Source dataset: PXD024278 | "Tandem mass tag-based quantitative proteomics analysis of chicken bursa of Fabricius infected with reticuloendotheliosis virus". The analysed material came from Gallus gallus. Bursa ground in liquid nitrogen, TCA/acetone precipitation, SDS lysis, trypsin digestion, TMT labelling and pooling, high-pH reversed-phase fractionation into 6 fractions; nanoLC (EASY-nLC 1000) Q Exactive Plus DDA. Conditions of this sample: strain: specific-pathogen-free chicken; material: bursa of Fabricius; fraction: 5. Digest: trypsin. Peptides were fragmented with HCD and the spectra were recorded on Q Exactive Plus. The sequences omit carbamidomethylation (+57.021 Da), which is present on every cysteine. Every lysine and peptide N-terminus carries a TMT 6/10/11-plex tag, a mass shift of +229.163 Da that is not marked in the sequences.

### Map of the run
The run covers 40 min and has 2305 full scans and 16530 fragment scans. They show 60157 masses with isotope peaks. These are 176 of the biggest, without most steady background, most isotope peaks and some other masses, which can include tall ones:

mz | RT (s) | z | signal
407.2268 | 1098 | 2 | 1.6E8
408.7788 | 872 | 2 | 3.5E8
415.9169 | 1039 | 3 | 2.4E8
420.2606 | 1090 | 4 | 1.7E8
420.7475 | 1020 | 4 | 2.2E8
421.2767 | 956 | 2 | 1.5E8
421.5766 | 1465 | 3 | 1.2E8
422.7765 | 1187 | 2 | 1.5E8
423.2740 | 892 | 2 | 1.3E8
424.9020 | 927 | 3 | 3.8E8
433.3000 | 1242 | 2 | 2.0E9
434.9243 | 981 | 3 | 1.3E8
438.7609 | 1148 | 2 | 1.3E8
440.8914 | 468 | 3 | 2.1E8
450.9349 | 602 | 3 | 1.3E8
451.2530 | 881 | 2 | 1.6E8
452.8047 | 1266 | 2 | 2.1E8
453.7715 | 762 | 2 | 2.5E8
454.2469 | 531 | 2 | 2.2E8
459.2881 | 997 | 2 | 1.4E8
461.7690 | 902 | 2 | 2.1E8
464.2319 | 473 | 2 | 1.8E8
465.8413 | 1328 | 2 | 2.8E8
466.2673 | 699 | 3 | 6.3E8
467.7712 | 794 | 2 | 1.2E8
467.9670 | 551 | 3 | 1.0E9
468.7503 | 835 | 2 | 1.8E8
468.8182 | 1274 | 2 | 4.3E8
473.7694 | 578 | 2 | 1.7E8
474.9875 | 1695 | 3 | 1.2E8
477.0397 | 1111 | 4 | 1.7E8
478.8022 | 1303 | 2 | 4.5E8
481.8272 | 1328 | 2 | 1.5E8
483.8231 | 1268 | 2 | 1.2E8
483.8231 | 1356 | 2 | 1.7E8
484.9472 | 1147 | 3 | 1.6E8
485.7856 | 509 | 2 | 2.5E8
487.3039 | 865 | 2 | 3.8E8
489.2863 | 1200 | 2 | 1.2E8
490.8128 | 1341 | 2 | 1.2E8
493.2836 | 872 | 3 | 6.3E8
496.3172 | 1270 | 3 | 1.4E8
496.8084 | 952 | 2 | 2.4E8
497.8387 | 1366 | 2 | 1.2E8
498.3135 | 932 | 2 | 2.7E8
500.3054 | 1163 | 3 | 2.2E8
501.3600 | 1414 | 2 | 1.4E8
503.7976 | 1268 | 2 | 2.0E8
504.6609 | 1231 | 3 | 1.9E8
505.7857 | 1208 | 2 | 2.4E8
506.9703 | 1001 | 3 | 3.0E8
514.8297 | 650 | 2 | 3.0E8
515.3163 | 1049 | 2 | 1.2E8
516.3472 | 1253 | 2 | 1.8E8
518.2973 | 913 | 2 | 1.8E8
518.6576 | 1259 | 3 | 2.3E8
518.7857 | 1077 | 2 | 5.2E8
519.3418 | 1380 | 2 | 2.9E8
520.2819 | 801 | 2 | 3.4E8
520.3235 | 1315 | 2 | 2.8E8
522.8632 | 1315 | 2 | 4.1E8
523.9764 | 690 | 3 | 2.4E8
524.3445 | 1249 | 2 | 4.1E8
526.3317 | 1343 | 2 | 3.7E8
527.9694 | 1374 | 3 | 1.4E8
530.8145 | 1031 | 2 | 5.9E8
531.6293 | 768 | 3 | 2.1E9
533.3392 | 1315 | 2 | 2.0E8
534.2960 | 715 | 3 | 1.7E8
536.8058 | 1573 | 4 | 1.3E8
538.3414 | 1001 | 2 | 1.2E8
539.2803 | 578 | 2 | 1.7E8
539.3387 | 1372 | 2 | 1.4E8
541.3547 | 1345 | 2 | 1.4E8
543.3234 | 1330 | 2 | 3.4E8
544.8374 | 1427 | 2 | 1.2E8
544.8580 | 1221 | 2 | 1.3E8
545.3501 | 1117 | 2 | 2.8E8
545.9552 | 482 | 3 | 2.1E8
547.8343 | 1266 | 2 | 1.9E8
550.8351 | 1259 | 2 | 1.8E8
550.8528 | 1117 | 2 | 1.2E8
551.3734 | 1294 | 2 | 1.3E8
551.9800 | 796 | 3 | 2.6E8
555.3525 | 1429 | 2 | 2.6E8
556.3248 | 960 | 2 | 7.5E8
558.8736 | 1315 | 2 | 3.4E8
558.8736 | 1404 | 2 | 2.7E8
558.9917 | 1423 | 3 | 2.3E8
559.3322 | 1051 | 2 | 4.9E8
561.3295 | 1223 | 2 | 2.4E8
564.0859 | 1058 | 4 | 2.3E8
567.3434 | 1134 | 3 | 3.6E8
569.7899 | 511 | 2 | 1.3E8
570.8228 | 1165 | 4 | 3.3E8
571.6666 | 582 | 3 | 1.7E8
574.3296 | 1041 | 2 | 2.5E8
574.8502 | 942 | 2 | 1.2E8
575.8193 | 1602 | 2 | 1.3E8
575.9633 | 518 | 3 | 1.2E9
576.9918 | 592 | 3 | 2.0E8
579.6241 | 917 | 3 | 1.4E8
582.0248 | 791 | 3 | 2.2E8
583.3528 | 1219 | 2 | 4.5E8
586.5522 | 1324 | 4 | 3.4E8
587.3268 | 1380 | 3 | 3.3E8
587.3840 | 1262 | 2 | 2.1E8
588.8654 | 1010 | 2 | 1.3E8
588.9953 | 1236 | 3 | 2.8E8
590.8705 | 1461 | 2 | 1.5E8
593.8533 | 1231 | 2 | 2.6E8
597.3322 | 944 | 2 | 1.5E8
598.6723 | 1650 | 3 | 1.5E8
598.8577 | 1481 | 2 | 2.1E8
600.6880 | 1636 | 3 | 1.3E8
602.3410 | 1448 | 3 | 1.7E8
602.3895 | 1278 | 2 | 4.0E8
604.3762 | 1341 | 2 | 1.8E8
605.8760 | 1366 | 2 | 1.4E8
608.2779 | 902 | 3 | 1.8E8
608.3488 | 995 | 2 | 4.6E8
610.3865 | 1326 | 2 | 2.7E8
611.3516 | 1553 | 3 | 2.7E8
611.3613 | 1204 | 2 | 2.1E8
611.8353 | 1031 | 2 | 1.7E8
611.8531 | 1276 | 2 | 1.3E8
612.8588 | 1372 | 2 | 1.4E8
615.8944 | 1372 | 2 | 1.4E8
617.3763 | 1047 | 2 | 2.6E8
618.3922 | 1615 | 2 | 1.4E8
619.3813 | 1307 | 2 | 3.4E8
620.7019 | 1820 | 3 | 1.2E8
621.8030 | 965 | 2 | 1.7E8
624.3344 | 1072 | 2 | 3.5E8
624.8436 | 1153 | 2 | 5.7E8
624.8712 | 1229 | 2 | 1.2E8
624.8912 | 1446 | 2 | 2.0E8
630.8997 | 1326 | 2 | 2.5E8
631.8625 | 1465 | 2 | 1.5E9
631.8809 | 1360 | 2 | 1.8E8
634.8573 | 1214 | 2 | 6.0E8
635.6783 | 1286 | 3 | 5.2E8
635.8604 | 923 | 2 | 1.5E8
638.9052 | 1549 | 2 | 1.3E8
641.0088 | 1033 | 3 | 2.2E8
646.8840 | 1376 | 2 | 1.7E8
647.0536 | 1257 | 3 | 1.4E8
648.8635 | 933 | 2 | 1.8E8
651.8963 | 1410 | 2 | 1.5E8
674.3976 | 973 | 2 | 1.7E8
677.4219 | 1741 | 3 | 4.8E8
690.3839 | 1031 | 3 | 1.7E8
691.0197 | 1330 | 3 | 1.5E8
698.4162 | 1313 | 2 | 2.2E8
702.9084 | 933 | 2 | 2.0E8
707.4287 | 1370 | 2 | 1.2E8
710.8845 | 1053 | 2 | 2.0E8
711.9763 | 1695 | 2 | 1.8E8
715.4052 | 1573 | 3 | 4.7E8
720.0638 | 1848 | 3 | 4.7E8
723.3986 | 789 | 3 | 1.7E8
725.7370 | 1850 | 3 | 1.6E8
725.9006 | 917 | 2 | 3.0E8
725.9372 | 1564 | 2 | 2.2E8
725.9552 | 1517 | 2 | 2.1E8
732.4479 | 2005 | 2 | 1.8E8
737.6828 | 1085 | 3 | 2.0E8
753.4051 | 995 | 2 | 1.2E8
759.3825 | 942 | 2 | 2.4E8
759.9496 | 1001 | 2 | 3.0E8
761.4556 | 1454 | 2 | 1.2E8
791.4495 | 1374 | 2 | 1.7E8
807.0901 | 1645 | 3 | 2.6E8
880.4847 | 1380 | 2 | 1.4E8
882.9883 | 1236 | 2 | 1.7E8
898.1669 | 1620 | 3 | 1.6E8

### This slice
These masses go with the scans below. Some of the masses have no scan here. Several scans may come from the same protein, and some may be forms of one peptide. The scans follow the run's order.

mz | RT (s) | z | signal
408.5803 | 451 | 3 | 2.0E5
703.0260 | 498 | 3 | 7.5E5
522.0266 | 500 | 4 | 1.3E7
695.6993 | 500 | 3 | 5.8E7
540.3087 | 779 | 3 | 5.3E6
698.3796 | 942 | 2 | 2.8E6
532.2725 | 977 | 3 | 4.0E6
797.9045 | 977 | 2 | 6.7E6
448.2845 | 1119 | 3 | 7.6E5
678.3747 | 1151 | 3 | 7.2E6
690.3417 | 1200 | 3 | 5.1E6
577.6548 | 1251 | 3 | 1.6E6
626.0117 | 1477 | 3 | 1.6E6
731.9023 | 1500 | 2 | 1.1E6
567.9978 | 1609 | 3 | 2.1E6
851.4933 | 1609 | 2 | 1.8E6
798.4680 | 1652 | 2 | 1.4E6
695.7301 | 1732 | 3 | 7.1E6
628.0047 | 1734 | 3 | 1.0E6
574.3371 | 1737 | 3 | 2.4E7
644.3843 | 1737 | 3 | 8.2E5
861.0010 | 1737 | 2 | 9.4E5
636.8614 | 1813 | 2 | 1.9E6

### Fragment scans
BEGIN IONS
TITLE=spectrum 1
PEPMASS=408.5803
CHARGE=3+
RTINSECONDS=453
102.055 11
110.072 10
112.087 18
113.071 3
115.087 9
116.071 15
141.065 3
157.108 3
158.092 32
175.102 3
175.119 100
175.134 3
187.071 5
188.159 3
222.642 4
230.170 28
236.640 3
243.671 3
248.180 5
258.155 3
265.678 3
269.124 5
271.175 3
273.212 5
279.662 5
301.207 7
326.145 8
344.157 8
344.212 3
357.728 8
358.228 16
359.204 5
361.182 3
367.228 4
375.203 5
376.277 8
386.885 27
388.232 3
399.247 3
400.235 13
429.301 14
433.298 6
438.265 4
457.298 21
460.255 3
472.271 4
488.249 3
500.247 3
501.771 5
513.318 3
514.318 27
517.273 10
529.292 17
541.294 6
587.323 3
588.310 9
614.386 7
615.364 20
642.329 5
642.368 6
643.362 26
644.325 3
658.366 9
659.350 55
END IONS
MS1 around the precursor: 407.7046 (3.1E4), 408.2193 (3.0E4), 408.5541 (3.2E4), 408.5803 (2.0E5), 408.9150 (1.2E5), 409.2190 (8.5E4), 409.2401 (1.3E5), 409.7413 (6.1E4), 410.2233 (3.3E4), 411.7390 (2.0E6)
Candidate: HAAANPGK [fairly high]
Ion assignments: {"immonium H": 110.07, "whole tag": 230.17, "y3++": 265.68, "b1": 367.23, "y1": 376.28, "y2": 433.30, "b2": 438.27, "y3-NH3": 513.32}

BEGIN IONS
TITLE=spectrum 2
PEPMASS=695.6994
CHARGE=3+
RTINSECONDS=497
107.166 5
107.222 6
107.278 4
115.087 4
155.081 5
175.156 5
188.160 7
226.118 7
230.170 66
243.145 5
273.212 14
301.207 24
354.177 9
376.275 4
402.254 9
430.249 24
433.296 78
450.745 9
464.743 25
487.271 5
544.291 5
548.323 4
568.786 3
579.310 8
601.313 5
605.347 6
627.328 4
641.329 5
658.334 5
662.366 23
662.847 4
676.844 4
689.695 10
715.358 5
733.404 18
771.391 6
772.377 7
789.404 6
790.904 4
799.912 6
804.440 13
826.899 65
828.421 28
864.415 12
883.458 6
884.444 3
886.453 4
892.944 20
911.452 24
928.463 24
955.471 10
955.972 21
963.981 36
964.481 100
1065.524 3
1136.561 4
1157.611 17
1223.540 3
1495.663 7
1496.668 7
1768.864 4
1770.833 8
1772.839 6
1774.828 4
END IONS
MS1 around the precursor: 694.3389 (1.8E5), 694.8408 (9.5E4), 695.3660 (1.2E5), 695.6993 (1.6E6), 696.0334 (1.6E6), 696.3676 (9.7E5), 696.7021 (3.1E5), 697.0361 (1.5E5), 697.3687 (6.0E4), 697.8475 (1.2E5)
Candidate: AEGGGGGGRPGAQAAGGDGK [high]
Ion assignments: {"PG internal": 155.08, "PGA internal": 226.12, "whole tag": 230.17, "a1": 273.21, "b1": 301.21, "PGAQ internal": 354.18, "y1": 376.28, "a2": 402.25, "b2": 430.25, "y2": 433.30, "b9++": 464.74, "b3": 487.27, "b4": 544.29, "y3": 548.32, "b12-NH3++": 568.79, "y11++": 579.31, "b5": 601.31, "y4": 605.35, "b13++": 641.33, "b6": 658.33, "y5": 662.37, "b14++": 676.84, "prec-H2O+++": 689.70, "b7": 715.36, "y6": 733.40, "b8": 772.38, "y17-H2O++": 790.90, "y17++": 799.91, "y7": 804.44, "b18++": 826.90, "y18++": 828.42, "y19++": 892.94, "b9-NH3": 911.45, "b11-NH3": 1065.52, "b12-NH3": 1136.56, "y11": 1157.61}

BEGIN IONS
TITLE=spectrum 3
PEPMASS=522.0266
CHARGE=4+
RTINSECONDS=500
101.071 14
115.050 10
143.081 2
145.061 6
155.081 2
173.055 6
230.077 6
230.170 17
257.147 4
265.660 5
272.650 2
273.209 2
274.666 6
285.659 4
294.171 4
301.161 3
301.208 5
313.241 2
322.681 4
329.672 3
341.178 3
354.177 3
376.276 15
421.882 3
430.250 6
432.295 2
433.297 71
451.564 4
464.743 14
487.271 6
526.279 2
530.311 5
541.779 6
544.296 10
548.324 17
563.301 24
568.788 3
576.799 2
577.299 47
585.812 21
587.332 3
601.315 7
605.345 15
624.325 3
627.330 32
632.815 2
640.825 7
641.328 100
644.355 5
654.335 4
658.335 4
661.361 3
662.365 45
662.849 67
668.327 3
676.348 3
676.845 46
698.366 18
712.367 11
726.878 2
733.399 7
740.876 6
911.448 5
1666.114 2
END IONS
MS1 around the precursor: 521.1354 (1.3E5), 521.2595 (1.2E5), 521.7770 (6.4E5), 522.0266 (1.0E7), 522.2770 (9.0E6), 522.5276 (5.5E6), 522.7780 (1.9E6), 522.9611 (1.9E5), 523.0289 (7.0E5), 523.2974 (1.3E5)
Same neutral mass as scan 2, at another charge and at about the same time. Shared peaks include scan 2's b13++, b14++, y1, y2, y3, y4, y5 and y6.
Candidate: AEGGGGGGRPGAQAAGGDGK [high]
Ion assignments: {"immonium Q": 101.07, "GG internal": 115.05, "AA internal": 143.08, "GD-CO internal": 145.06, "PG internal": 155.08, "GD internal": 173.06, "GGD internal": 230.08, "whole tag": 230.17, "y3-H2O++": 265.66, "a1": 273.21, "y3++": 274.67, "y4-H2O++": 294.17, "b1": 301.21, "y5-H2O++": 322.68, "PGAQ internal": 354.18, "y1": 376.28, "b2": 430.25, "y2": 433.30, "b9++": 464.74, "b3": 487.27, "b4-H2O": 526.28, "y3-H2O": 530.31, "b11++": 541.78, "b4": 544.30, "y3": 548.32, "b12-NH3++": 568.79, "b12++": 577.30, "y4-H2O": 587.33, "b5": 601.32, "y4": 605.35, "b13-NH3++": 632.82, "b13++": 641.33, "y5-H2O": 644.36, "b6": 658.34, "y5": 662.37, "b14-NH3++": 668.33, "b14++": 676.85, "b15++": 712.37, "y6": 733.40, "b16++": 740.88, "b9-NH3": 911.45}

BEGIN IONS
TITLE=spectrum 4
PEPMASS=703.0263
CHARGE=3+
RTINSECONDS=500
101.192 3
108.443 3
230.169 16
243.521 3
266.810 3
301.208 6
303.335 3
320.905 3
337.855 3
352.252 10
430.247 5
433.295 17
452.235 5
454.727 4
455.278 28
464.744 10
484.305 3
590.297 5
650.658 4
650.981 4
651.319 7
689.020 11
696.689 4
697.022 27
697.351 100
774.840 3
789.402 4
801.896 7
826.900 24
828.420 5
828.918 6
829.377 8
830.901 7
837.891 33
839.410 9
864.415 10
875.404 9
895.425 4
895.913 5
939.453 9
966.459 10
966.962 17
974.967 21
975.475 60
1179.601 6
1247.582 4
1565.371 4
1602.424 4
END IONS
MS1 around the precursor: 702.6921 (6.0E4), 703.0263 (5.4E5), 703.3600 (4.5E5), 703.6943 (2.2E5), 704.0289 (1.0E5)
Candidate: AEGGGGGGRPGAQAAGGDGK, carrying a sodium ion in place of a proton (+21.982 Da) at an undetermined site [very low]
Ion assignments: {"whole tag": 230.17, "b1": 301.21, "b2": 430.25, "y2": 433.30, "b9++": 464.74, "y11++": 590.30, "prec-H2O+++": 697.02, "prec-NH3+++": 697.35, "y17-H2O++": 801.90, "b18-NH3++": 829.38, "y18-NH3++": 830.90, "b18++": 837.89, "y18++": 839.41, "y19-NH3++": 895.43, "y11": 1179.60}

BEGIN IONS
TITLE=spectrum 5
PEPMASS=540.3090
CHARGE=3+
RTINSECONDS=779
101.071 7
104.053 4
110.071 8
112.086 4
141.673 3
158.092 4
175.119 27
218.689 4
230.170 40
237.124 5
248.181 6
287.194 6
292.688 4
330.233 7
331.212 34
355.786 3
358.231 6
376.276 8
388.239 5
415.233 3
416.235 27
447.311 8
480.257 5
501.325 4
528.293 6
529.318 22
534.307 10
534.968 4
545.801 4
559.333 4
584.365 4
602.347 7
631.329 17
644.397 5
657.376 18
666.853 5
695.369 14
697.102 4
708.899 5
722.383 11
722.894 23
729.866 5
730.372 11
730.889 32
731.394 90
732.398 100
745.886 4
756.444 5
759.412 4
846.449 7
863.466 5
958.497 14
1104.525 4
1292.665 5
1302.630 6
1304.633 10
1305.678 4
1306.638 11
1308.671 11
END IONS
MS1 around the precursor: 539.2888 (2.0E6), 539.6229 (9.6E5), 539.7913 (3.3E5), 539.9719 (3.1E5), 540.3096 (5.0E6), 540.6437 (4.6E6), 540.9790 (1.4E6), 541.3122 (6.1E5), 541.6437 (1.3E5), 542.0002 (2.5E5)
Candidate: GELQVSDKER [high]
Ion assignments: {"immonium Q": 101.07, "immonium R-NH3": 112.09, "y1-NH3": 158.09, "y1": 175.12, "whole tag": 230.17, "b1": 287.19, "y3++": 331.21, "a2": 388.24, "b2": 416.24, "a3": 501.33, "b3": 529.32, "prec-H2O+++": 534.31, "y7++": 545.80, "y8++": 602.35, "y3-NH3": 644.40, "b4": 657.38, "b9++": 722.89, "b5": 756.44, "y4-NH3": 759.41, "y5-NH3": 846.45, "y5": 863.47, "b7": 958.50}

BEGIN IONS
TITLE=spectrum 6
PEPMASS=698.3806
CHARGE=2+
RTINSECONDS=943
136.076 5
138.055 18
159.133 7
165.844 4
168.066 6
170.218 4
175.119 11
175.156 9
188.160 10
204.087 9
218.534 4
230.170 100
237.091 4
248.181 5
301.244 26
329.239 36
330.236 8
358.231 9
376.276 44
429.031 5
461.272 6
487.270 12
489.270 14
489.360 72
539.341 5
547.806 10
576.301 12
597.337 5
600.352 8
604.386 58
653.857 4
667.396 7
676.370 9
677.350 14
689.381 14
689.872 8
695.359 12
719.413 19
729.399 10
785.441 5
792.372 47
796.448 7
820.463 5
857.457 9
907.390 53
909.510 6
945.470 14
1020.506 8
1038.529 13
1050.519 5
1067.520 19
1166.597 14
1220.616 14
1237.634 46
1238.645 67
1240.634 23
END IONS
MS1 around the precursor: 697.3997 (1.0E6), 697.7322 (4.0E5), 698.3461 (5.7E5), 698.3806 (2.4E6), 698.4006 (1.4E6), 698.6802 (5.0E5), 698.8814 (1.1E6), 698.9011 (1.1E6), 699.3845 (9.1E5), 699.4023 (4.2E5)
Candidate: VCSTN(deam)DLK [high]
Ion assignments: {"whole tag": 230.17, "a1": 301.24, "b1": 329.24, "y1": 376.28, "a2": 461.27, "b2": 489.27, "y2": 489.36, "b3": 576.30, "y3": 604.39, "b4": 677.35, "prec-H2O++": 689.38, "prec-NH3++": 689.87, "y4": 719.41, "b5": 792.37, "y5": 820.46, "y7": 1067.52}

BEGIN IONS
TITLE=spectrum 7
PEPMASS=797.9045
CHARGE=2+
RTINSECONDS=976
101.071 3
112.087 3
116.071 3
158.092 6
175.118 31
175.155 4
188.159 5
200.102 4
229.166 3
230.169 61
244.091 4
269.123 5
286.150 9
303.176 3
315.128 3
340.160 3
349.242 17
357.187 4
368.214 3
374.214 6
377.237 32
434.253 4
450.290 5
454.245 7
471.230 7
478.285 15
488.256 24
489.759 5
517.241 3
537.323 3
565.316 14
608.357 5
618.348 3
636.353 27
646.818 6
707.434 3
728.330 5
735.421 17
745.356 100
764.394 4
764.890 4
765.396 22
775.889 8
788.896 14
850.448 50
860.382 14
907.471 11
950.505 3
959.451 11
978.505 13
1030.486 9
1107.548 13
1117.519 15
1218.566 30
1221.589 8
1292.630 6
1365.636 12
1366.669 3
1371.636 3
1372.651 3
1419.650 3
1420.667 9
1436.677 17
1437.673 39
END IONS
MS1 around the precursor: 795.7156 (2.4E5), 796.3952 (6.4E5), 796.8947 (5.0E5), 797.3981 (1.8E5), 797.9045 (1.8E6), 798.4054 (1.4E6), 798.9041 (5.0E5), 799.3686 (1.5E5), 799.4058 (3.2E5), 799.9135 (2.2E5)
Candidate: FTSAVDGAENAQR [high]
Ion assignments: {"immonium Q": 101.07, "immonium R-NH3": 112.09, "y1-NH3": 158.09, "y1": 175.12, "AQ internal": 200.10, "whole tag": 230.17, "EN internal": 244.09, "y2-NH3": 286.15, "y2": 303.18, "AEN internal": 315.13, "a1": 349.24, "y3-NH3": 357.19, "y3": 374.21, "b1": 377.24, "a2": 450.29, "y4-NH3": 471.23, "b2": 478.29, "y4": 488.26, "a3": 537.32, "b3": 565.32, "a4": 608.36, "b4-H2O": 618.35, "b4": 636.35, "y7-NH3": 728.33, "b5": 735.42, "y7": 745.36, "prec-H2O++": 788.90, "b6": 850.45, "y8": 860.38, "b7": 907.47, "a8": 950.51, "y9": 959.45, "b8": 978.51, "y10": 1030.49, "b9": 1107.55, "y11": 1117.52, "y12": 1218.57, "b10": 1221.59, "b11": 1292.63}

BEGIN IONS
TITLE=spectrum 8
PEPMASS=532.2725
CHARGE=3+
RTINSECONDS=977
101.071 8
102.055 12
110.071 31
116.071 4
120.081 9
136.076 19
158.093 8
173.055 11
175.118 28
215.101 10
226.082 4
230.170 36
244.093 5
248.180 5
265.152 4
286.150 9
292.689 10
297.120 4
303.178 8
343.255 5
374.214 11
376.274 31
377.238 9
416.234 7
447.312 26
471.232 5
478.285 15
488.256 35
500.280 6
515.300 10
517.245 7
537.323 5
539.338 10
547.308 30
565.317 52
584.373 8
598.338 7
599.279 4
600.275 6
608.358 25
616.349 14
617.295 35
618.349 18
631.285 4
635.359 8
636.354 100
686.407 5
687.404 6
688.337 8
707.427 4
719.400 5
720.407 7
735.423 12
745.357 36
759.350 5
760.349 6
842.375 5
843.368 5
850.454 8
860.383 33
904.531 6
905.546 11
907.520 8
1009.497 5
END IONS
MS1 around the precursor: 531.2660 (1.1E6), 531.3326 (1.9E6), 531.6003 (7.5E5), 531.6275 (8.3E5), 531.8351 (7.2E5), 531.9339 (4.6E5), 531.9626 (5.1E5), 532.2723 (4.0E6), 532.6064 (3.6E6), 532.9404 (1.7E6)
Same neutral mass as scan 7, at another charge and at about the same time. The peaks in common include that scan's b5, b6, y1, y2, y3, y4, y7 and y8.
Candidate: FTSAVDGAENAQR [high]
Ion assignments: {"immonium Q": 101.07, "immonium E": 102.06, "immonium F": 120.08, "y1-NH3": 158.09, "DG internal": 173.06, "y1": 175.12, "VD internal": 215.10, "EN-H2O internal": 226.08, "whole tag": 230.17, "EN internal": 244.09, "y2-NH3": 286.15, "y2": 303.18, "y3": 374.21, "b1": 377.24, "y4-NH3": 471.23, "b2": 478.29, "y4": 488.26, "a3": 537.32, "b3-H2O": 547.31, "b3": 565.32, "y5-NH3": 600.28, "a4": 608.36, "y5": 617.30, "b4-H2O": 618.35, "b4": 636.35, "y6": 688.34, "a5": 707.43, "b5": 735.42, "y7": 745.36, "y8-H2O": 842.38, "b6": 850.45, "y8": 860.38}

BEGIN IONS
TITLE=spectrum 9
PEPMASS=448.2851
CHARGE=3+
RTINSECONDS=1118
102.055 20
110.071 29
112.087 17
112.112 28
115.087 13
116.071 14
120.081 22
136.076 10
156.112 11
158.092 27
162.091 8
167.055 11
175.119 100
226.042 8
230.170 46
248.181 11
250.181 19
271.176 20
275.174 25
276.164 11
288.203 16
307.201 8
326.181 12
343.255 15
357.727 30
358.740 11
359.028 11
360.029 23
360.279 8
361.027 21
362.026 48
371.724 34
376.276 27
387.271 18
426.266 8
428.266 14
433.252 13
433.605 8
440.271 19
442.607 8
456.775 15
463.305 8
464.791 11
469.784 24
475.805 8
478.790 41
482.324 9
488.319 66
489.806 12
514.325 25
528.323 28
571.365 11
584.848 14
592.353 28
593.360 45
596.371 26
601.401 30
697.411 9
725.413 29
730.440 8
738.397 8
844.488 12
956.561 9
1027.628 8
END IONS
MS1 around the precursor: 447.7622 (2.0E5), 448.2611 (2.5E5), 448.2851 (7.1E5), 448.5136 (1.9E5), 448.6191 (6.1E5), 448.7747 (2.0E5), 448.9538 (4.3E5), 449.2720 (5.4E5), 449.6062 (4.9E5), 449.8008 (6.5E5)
Candidate: LRNEITVLR [high]
Ion assignments: {"immonium E": 102.06, "immonium R-NH3": 112.09, "y1-NH3": 158.09, "y1": 175.12, "whole tag": 230.17, "b2++": 250.18, "y2-NH3": 271.18, "y2": 288.20, "b3++": 307.20, "b1": 343.26, "b4++": 371.72, "y3": 387.27, "b5++": 428.27, "prec-NH3+++": 442.61, "b6-H2O++": 469.78, "b6++": 478.79, "b2-NH3": 482.32, "y4": 488.32, "b7++": 528.32, "b3-NH3": 596.37, "y5": 601.40, "b4-NH3": 725.41, "y6": 730.44, "y7": 844.49}

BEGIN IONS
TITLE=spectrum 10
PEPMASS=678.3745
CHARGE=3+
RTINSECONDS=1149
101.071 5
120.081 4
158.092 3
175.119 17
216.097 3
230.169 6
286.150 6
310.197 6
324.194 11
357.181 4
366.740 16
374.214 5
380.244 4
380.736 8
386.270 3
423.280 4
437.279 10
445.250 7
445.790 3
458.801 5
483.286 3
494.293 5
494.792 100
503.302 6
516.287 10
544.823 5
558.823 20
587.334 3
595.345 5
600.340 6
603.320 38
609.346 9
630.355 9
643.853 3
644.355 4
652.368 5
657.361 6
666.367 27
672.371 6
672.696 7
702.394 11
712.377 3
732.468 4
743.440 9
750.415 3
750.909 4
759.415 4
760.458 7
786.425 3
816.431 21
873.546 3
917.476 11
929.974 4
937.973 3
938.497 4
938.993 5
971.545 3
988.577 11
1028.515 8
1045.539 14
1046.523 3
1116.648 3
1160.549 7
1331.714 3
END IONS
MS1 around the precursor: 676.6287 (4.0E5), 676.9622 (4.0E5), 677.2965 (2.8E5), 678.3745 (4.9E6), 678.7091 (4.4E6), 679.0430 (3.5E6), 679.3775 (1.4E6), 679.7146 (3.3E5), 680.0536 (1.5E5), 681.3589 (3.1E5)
Candidate: RNFILDQTNVSAAAQR [high]
Ion assignments: {"immonium Q": 101.07, "immonium F": 120.08, "y1-NH3": 158.09, "y1": 175.12, "TN internal": 216.10, "whole tag": 230.17, "y2-NH3": 286.15, "b3++": 324.19, "y3": 374.21, "b4++": 380.74, "b1": 386.27, "b5++": 437.28, "y4": 445.25, "b2-NH3": 483.29, "b6++": 494.79, "y5": 516.29, "b7++": 558.82, "b8-H2O++": 600.34, "y6": 603.32, "b8++": 609.35, "b3-NH3": 630.36, "b9-H2O++": 657.36, "b9++": 666.37, "prec-H2O+++": 672.37, "prec-NH3+++": 672.70, "y7": 702.39, "a4": 732.47, "b4-NH3": 743.44, "b11-H2O++": 750.42, "b11-NH3++": 750.91, "b11++": 759.42, "b4": 760.46, "b12-NH3++": 786.43, "y8": 816.43, "b5": 873.55, "y9": 917.48, "b6-NH3": 971.55, "b6": 988.58, "y10-NH3": 1028.52, "y10": 1045.54, "b7": 1116.65, "y11": 1160.55, "b9": 1331.71}

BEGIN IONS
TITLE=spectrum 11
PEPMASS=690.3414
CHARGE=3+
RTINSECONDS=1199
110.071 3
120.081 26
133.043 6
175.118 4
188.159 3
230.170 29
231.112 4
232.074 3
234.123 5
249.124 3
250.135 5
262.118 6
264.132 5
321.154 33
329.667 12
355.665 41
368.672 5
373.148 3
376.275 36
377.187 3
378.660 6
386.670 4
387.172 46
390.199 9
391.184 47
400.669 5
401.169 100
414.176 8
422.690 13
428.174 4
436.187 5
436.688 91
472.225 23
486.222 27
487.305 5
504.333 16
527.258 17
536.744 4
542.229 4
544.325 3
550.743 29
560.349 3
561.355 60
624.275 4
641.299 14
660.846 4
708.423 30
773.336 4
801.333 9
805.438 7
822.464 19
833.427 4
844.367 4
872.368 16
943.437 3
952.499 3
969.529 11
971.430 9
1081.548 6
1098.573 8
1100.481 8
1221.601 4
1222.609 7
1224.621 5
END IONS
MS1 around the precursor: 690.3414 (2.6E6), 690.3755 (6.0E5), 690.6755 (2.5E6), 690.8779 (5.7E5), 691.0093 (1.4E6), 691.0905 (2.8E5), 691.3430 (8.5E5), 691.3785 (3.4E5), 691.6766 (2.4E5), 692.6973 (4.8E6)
Candidate: CHNCAVEFNFGQK [high]
Ion assignments: {"immonium H": 110.07, "immonium F": 120.08, "immonium C(cam)": 133.04, "whole tag": 230.17, "CA internal": 232.07, "FN-CO internal": 234.12, "FN internal": 262.12, "b2++": 264.13, "b3++": 321.15, "y1": 376.28, "b1": 390.20, "b4++": 401.17, "b5-NH3++": 428.17, "b5++": 436.69, "b6++": 486.22, "y2-NH3": 487.31, "y2": 504.33, "b2": 527.26, "b7-NH3++": 542.23, "y3-NH3": 544.33, "b7++": 550.74, "y3": 561.36, "b8++": 624.28, "b3": 641.30, "y4": 708.42, "a4": 773.34, "b4": 801.33, "y5-NH3": 805.44, "y5": 822.46, "a5": 844.37, "b5": 872.37, "a6": 943.44, "y6-NH3": 952.50, "y6": 969.53, "b6": 971.43, "y7-NH3": 1081.55, "y7": 1098.57, "b7": 1100.48}

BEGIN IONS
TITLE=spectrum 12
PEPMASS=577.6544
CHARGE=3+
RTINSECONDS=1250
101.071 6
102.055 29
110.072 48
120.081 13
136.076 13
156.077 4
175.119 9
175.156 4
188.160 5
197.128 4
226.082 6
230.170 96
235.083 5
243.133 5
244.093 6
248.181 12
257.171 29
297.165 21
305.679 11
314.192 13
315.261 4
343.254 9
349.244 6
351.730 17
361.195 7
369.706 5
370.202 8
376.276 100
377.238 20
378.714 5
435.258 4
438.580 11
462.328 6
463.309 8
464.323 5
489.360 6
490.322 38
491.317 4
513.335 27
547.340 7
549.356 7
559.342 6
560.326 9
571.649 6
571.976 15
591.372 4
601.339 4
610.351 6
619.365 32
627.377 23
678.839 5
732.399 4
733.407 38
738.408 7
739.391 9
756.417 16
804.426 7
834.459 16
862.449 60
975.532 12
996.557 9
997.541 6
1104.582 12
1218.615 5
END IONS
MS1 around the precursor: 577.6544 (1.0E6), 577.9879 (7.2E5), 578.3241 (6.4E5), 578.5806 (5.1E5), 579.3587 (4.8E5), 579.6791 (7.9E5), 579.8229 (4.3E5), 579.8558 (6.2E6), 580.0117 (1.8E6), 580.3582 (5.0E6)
Candidate: FIENELENHK [high]
Ion assignments: {"immonium E": 102.06, "immonium H": 110.07, "immonium F": 120.08, "EN-H2O internal": 226.08, "whole tag": 230.17, "IE internal": 243.13, "EN internal": 244.09, "y2++": 257.17, "y3-NH3++": 305.68, "y3++": 314.19, "a1": 349.24, "y4-H2O++": 369.71, "y4-NH3++": 370.20, "y1": 376.28, "b1": 377.24, "y4++": 378.71, "y5++": 435.26, "a2": 462.33, "b2": 490.32, "y2": 513.34, "prec-H2O+++": 571.65, "prec-NH3+++": 571.98, "a3": 591.37, "y3-NH3": 610.35, "b3": 619.37, "y3": 627.38, "b4": 733.41, "y4-H2O": 738.41, "y4-NH3": 739.39, "y4": 756.42, "a5": 834.46, "b5": 862.45, "b6": 975.53, "b7": 1104.58, "b8": 1218.62}

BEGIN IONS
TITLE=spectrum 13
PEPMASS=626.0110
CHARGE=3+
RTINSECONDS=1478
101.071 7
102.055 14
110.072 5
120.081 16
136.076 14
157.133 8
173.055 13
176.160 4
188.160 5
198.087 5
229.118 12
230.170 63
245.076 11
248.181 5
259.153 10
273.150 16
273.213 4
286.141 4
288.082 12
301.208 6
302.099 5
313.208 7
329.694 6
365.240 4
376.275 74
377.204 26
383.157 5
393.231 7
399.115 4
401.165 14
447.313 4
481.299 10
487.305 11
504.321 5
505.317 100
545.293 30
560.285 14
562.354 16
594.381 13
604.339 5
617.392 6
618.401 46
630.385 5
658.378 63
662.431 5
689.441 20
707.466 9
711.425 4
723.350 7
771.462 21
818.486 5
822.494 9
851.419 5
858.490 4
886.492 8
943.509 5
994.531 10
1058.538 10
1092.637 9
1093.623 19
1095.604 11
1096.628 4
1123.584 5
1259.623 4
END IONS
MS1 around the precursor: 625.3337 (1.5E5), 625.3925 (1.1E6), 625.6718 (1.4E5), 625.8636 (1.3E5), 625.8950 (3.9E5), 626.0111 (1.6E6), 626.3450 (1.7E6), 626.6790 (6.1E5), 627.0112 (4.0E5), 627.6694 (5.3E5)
Candidate: M(ox)PAILDGDEAIEK [high]
Ion assignments: {"immonium E": 102.06, "DG internal": 173.06, "LD internal": 229.12, "whole tag": 230.17, "DE internal": 245.08, "LDG internal": 286.14, "DGD internal": 288.08, "GDE internal": 302.10, "y1": 376.28, "b1": 377.20, "LDGD internal": 401.17, "b3-CH4SO": 481.30, "y2-H2O": 487.31, "y2": 505.32, "b3": 545.29, "b4-CH4SO": 594.38, "y3": 618.40, "a4": 630.39, "b4": 658.38, "y4": 689.44, "b5-CH4SO": 707.47, "b5": 771.46, "y5": 818.49, "b6-CH4SO": 822.49, "a6": 858.49, "b6": 886.49, "b7": 943.51, "b8": 1058.54, "b9-CH4SO": 1123.58}

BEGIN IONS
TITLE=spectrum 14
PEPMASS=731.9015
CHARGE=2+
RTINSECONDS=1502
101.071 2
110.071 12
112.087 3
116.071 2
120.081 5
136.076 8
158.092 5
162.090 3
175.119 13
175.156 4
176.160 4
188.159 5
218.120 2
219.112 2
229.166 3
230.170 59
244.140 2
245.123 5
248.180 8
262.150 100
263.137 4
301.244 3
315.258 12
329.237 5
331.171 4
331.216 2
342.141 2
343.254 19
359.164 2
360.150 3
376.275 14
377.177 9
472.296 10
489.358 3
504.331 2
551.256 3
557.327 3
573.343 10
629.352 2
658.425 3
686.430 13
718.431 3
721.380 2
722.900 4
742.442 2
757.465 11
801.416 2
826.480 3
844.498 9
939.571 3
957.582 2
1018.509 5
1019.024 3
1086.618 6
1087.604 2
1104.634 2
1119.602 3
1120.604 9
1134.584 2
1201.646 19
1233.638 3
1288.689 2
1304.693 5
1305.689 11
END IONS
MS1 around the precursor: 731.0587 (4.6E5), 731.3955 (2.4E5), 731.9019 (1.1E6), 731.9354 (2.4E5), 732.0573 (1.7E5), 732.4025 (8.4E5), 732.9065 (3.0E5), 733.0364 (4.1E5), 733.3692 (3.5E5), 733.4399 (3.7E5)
Candidate: IETLASLEN(deam)SR [high]
Ion assignments: {"immonium R-NH3": 112.09, "y1-NH3": 158.09, "y1": 175.12, "whole tag": 230.17, "y2-H2O": 244.14, "y2-NH3": 245.12, "y2": 262.15, "a1": 315.26, "b1": 343.25, "y3-H2O": 359.16, "y3-NH3": 360.15, "y3": 377.18, "b2": 472.30, "b3": 573.34, "b4": 686.43, "prec-H2O++": 722.90, "b5": 757.47, "b6-H2O": 826.48, "b6": 844.50, "b7-H2O": 939.57, "b7": 957.58, "b8": 1086.62, "b9": 1201.65, "b10": 1288.69}

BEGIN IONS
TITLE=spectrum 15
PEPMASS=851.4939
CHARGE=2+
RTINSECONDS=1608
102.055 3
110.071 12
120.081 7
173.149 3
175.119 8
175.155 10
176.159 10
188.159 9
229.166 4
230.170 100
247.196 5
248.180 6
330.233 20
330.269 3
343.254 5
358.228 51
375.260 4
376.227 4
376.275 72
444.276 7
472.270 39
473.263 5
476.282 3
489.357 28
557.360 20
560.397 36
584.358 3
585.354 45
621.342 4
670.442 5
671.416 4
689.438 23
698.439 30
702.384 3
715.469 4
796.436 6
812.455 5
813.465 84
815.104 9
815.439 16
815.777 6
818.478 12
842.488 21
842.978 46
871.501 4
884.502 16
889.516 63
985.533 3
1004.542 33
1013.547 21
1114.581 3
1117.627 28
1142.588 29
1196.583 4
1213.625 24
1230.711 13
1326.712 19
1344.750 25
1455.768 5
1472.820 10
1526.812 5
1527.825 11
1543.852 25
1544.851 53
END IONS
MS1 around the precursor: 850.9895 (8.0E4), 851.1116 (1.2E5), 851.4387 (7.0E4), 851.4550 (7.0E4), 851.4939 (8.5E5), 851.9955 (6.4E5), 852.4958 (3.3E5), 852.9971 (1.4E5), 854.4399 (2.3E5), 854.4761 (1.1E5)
Candidate: QNLLDAEEALK [high]
Ion assignments: {"immonium E": 102.06, "whole tag": 230.17, "a1": 330.23, "b1": 358.23, "y1": 376.28, "a2": 444.28, "b2": 472.27, "y2": 489.36, "a3": 557.36, "y3": 560.40, "b3": 585.35, "a4": 670.44, "y4": 689.44, "b4": 698.44, "b5-NH3": 796.44, "b5": 813.47, "y5": 818.48, "prec-H2O++": 842.49, "prec-NH3++": 842.98, "y6-H2O": 871.50, "b6": 884.50, "y6": 889.52, "y7": 1004.54, "b7": 1013.55, "y8": 1117.63, "b8": 1142.59, "b9": 1213.63, "y9": 1230.71, "b10": 1326.71, "y10": 1344.75}

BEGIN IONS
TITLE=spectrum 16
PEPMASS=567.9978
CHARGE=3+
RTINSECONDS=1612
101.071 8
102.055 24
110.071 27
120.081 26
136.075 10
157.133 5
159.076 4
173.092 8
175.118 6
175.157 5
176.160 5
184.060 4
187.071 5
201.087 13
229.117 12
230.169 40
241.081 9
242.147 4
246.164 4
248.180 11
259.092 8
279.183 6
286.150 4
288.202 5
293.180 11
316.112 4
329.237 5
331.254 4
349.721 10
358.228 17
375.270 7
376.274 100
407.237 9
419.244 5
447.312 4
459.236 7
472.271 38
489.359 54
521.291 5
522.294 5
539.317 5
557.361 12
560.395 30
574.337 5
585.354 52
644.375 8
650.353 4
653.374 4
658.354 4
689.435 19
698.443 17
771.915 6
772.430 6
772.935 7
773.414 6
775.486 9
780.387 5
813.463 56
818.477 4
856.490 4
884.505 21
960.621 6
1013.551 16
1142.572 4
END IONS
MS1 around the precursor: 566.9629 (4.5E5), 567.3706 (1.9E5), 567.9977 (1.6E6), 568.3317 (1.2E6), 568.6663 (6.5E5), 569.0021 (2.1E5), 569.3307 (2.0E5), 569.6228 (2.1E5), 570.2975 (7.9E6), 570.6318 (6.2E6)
The same neutral mass as scan 15, at another charge and at about the same time. Recurring here: that scan's b6, b7, b8, y1, y2, y3, y4 and y5.
Candidate: QNLLDAEEALK [high]
Ion assignments: {"immonium Q": 101.07, "immonium E": 102.06, "DA-CO internal": 159.08, "AE-CO internal": 173.09, "DA internal": 187.07, "AE internal": 201.09, "LD internal": 229.12, "whole tag": 230.17, "EE-H2O internal": 241.08, "EE internal": 259.09, "DAE internal": 316.11, "b1": 358.23, "y1": 376.27, "b2": 472.27, "y2": 489.36, "a3": 557.36, "y3": 560.40, "b3": 585.35, "y4": 689.44, "b4": 698.44, "b5": 813.46, "y5": 818.48, "b6": 884.51, "b7": 1013.55, "b8": 1142.57}

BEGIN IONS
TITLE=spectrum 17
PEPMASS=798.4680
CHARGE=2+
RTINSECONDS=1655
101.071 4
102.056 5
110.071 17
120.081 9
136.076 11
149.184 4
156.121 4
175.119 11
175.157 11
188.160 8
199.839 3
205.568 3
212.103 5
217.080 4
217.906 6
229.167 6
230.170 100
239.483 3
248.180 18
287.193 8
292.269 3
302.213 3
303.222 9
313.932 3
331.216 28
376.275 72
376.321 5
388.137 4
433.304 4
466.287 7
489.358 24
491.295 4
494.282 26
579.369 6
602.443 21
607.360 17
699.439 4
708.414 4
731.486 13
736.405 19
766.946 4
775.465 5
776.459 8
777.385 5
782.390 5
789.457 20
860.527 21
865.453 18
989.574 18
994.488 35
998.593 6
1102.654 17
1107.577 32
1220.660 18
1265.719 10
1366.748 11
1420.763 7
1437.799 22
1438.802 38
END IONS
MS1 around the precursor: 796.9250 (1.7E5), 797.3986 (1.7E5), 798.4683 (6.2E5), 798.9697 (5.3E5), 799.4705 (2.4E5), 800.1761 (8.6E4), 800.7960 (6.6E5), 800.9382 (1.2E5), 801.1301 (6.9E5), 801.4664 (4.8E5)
Candidate: TYLEEELIK [high]
Ion assignments: {"immonium E": 102.06, "immonium Y": 136.08, "whole tag": 230.17, "a1": 303.22, "b1": 331.22, "y1": 376.28, "EEE internal": 388.14, "a2": 466.29, "y2": 489.36, "b2": 494.28, "a3": 579.37, "y3": 602.44, "b3": 607.36, "a4": 708.41, "y4": 731.49, "b4": 736.41, "prec-H2O++": 789.46, "y5": 860.53, "b5": 865.45, "y6": 989.57, "b6": 994.49, "y7": 1102.65, "b7": 1107.58, "b8": 1220.66, "y8": 1265.72}

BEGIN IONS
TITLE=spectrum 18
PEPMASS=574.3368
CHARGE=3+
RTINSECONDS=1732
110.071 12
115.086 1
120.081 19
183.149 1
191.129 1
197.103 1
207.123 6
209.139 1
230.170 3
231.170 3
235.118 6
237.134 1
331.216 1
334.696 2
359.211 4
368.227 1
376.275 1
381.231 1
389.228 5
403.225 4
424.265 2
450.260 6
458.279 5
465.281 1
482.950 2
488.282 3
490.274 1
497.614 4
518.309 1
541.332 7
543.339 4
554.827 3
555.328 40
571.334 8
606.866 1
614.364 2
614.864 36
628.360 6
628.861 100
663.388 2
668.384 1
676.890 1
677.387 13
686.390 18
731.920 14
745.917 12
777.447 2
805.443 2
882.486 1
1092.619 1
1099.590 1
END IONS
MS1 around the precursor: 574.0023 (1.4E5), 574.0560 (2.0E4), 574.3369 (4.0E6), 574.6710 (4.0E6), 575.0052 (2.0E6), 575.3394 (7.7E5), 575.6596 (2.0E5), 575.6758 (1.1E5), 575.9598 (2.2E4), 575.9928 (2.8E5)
Candidate: EVLDGRPLFPHVL [high]
Ion assignments: {"immonium H": 110.07, "immonium F": 120.08, "PH-CO internal": 207.12, "HV-CO internal": 209.14, "whole tag": 230.17, "y2": 231.17, "PH internal": 235.12, "HV internal": 237.13, "a1": 331.22, "b1": 359.21, "y3": 368.23, "GRPL internal": 424.27, "b6++": 450.26, "b2": 458.28, "y4": 465.28, "b7-NH3++": 490.27, "y9++": 518.31, "b8++": 555.33, "b9++": 628.86, "b4-H2O": 668.38, "b10++": 677.39, "b4": 686.39, "b11++": 745.92, "b6-NH3": 882.49, "b8-NH3": 1092.62}

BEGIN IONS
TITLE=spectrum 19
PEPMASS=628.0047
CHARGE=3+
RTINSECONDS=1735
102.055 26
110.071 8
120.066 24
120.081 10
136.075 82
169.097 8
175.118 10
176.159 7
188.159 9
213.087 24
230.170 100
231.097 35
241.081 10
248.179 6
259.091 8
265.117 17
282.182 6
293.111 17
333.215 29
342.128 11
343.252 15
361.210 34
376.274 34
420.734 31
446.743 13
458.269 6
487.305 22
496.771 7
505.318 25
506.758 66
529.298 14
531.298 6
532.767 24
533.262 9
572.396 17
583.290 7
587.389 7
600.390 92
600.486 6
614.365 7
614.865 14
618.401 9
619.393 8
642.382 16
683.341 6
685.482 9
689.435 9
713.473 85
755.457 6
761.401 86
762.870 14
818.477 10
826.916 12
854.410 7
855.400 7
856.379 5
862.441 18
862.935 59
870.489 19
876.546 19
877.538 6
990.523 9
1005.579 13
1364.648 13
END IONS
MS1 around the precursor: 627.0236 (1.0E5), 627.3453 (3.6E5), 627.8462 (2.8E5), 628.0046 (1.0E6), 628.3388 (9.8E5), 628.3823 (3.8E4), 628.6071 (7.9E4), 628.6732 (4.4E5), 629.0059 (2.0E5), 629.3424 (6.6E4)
Compared with scan 13, this peptide measures about 5.98 Da heavier. Shared peaks include that scan's y1, y2, y3, y4 and y5.
Candidate: MPAILDGDEAIEK with a sodium ion in place of a proton (+21.982 Da) (unlocalised) [fairly high]
Ion assignments: {"immonium E": 102.06, "whole tag": 230.17, "PAI internal": 282.18, "a1": 333.22, "b1": 361.21, "y1": 376.27, "b2": 458.27, "y2-H2O": 487.31, "y2": 505.32, "y7++": 506.76, "b3": 529.30, "y3-H2O": 600.39, "y3": 618.40, "b4": 642.38, "y4": 689.44, "b5": 755.46, "y12++": 761.40, "y5": 818.48, "b6": 870.49}

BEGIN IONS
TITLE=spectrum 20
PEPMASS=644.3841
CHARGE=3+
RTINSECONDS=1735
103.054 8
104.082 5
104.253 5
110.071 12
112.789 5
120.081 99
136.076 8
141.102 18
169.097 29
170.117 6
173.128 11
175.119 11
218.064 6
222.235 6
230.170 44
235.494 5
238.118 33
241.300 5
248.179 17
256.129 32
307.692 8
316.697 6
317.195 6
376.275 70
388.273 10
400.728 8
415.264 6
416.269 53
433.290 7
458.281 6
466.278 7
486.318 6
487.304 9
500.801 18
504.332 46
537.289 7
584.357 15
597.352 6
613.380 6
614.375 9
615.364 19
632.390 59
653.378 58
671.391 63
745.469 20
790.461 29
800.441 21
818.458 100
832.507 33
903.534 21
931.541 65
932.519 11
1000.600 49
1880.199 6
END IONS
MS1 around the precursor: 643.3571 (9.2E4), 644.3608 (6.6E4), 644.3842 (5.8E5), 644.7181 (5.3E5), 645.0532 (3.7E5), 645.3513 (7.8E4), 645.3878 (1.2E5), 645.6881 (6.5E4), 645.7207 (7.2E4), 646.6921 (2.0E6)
Candidate: SVPASFLPASIQQK [high]
Ion assignments: {"immonium F": 120.08, "PA-CO internal": 141.10, "PA internal": 169.10, "whole tag": 230.17, "PAS-H2O internal": 238.12, "PAS internal": 256.13, "y3++": 316.70, "y1": 376.28, "a2": 388.27, "b2": 416.27, "y2-H2O": 486.32, "y2-NH3": 487.30, "y7++": 500.80, "y2": 504.33, "b4": 584.36, "y3-H2O": 614.38, "y3-NH3": 615.36, "y3": 632.39, "b5-H2O": 653.38, "b5": 671.39, "y4": 745.47, "a6": 790.46, "b6-H2O": 800.44, "b6": 818.46, "y5": 832.51, "y6": 903.53, "b7": 931.54, "y7": 1000.60}

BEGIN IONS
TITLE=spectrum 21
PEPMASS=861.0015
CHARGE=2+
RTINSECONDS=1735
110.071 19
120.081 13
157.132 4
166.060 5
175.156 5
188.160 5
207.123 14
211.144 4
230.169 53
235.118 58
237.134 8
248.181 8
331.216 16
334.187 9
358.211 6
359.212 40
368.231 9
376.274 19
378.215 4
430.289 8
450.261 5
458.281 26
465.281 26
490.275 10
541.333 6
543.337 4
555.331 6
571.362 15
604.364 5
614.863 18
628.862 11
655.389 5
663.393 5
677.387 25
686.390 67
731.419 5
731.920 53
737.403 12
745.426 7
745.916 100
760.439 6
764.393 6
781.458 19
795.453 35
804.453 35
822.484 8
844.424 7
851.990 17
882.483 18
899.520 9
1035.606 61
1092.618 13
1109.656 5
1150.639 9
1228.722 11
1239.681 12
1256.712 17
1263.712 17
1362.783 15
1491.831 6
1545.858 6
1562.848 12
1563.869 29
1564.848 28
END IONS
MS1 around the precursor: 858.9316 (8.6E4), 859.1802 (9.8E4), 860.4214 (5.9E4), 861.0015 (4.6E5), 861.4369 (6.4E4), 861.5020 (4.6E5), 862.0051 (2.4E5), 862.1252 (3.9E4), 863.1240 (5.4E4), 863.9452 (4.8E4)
Same neutral mass as scan 18, at another charge and at about the same time. Shared peaks include that scan's b4, b6++, b8++, b9++, b10++, b11++, y3 and y4.
Candidate: EVLDGRPLFPHVL [high]
Ion assignments: {"immonium H": 110.07, "immonium F": 120.08, "PH-CO internal": 207.12, "PL internal": 211.14, "whole tag": 230.17, "PH internal": 235.12, "HV internal": 237.13, "a1": 331.22, "PHV internal": 334.19, "PLF internal": 358.21, "b1": 359.21, "y3": 368.23, "a2": 430.29, "b6++": 450.26, "b2": 458.28, "y4": 465.28, "b7-NH3++": 490.28, "b8++": 555.33, "b3": 571.36, "b9++": 628.86, "b10++": 677.39, "b4": 686.39, "b11-NH3++": 737.40, "b11++": 745.92, "b12++": 795.45, "y7": 822.48, "prec-H2O++": 851.99, "b6-NH3": 882.48, "b6": 899.52, "y9": 1035.61, "b8-NH3": 1092.62, "b8": 1109.66, "y10": 1150.64, "a9": 1228.72, "b9-NH3": 1239.68, "b9": 1256.71, "y11": 1263.71, "y12": 1362.78}

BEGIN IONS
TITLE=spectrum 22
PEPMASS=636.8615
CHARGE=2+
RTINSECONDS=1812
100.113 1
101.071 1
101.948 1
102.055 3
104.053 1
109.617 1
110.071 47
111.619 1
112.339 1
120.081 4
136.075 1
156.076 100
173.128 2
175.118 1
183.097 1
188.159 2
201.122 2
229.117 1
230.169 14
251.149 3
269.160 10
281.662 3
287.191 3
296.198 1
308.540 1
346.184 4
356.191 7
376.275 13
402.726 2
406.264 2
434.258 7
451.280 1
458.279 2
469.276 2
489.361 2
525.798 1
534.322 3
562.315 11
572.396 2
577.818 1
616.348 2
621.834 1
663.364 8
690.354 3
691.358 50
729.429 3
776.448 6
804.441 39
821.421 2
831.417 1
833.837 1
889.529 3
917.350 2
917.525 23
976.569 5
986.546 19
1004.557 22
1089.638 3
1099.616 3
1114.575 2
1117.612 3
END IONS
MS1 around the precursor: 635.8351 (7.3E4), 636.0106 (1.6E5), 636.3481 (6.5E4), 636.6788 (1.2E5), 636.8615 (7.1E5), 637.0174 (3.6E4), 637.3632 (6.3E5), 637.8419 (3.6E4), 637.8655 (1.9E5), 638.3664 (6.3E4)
Candidate: GFQELLSLH [high]
Ion assignments: {"immonium Q": 101.07, "immonium E": 102.06, "immonium H": 110.07, "immonium F": 120.08, "y1": 156.08, "LS-CO internal": 173.13, "LS internal": 201.12, "whole tag": 230.17, "y2-H2O": 251.15, "y2": 269.16, "b1": 287.19, "y3": 356.19, "a2": 406.26, "b2": 434.26, "y4": 469.28, "a3": 534.32, "b3": 562.32, "a4": 663.36, "b4": 691.36, "a5": 776.45, "b5": 804.44, "a6": 889.53, "b6": 917.53, "a7": 976.57, "b7": 1004.56}

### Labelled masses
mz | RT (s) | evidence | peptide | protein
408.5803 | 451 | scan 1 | HAAANPGK | HNRNPU
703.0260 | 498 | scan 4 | AEGGGGGGRPGAQAAGGDGK plus a sodium ion in place of a proton (+21.982 Da), site not determined (only a guess) | HNRNPU, if the peptide is right
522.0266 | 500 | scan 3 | AEGGGGGGRPGAQAAGGDGK | HNRNPU
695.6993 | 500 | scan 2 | AEGGGGGGRPGAQAAGGDGK | HNRNPU
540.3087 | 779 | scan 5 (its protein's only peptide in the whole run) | GELQVSDKER | SBDS (rests on one peptide)
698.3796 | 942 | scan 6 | VCSTN(deam)DLK | PARP1
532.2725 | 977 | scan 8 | FTSAVDGAENAQR | CLIP1
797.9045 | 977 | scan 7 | FTSAVDGAENAQR | CLIP1
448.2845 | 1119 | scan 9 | LRNEITVLR | CLIP1
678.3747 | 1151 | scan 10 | RNFILDQTNVSAAAQR | HNRNPU
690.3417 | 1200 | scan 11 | CHNCAVEFNFGQK | HNRNPU
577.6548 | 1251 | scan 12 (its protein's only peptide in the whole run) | FIENELENHK | HDX (rests on one peptide)
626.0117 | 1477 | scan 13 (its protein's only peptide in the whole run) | M(ox)PAILDGDEAIEK | HMCES (rests on one peptide)
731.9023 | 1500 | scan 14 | IETLASLEN(deam)SR | CLIP1
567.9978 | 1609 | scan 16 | QNLLDAEEALK | CLIP1
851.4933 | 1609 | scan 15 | QNLLDAEEALK | CLIP1
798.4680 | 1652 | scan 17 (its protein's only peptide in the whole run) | TYLEEELIK | ITPKC (rests on one peptide)
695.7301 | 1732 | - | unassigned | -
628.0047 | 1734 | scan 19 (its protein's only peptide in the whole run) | MPAILDGDEAIEK with a sodium ion in place of a proton (+21.982 Da); the site is not settled | HMCES (rests on one peptide)
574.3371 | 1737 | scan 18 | EVLDGRPLFPHVL | HNRNPU
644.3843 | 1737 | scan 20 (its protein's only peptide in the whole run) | SVPASFLPASIQQK | Ligand dependent nuclear receptor interacting factor 1 (A0A8V0ZU65) (rests on one peptide)
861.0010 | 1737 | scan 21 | EVLDGRPLFPHVL | HNRNPU
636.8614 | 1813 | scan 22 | GFQELLSLH | PARP1

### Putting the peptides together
- Scans 1, 2, 3, 10, 11, 18 and 21: 5 peptides of Heterogeneous nuclear ribonucleoprotein U (HNRNPU, A0A8V0XYP5). These scans cover residues 231-250, 453-478, 533-540 and 591-606 of its 842 residues. Scan 4 may belong here too.
- Scans 6 and 22: 2 peptides of Poly [ADP-ribose] polymerase 1 (PARP1, P26446). These scans cover residues 254-261 and 465-473 of its 1011 residues.
- Scans 7, 8, 9, 14, 15 and 16: 4 peptides of CAP-Gly domain-containing linker protein 1 (CLIP1, O42184). These scans cover residues 844-856, 1033-1043, 1094-1104 and 1243-1251 of its 1433 residues.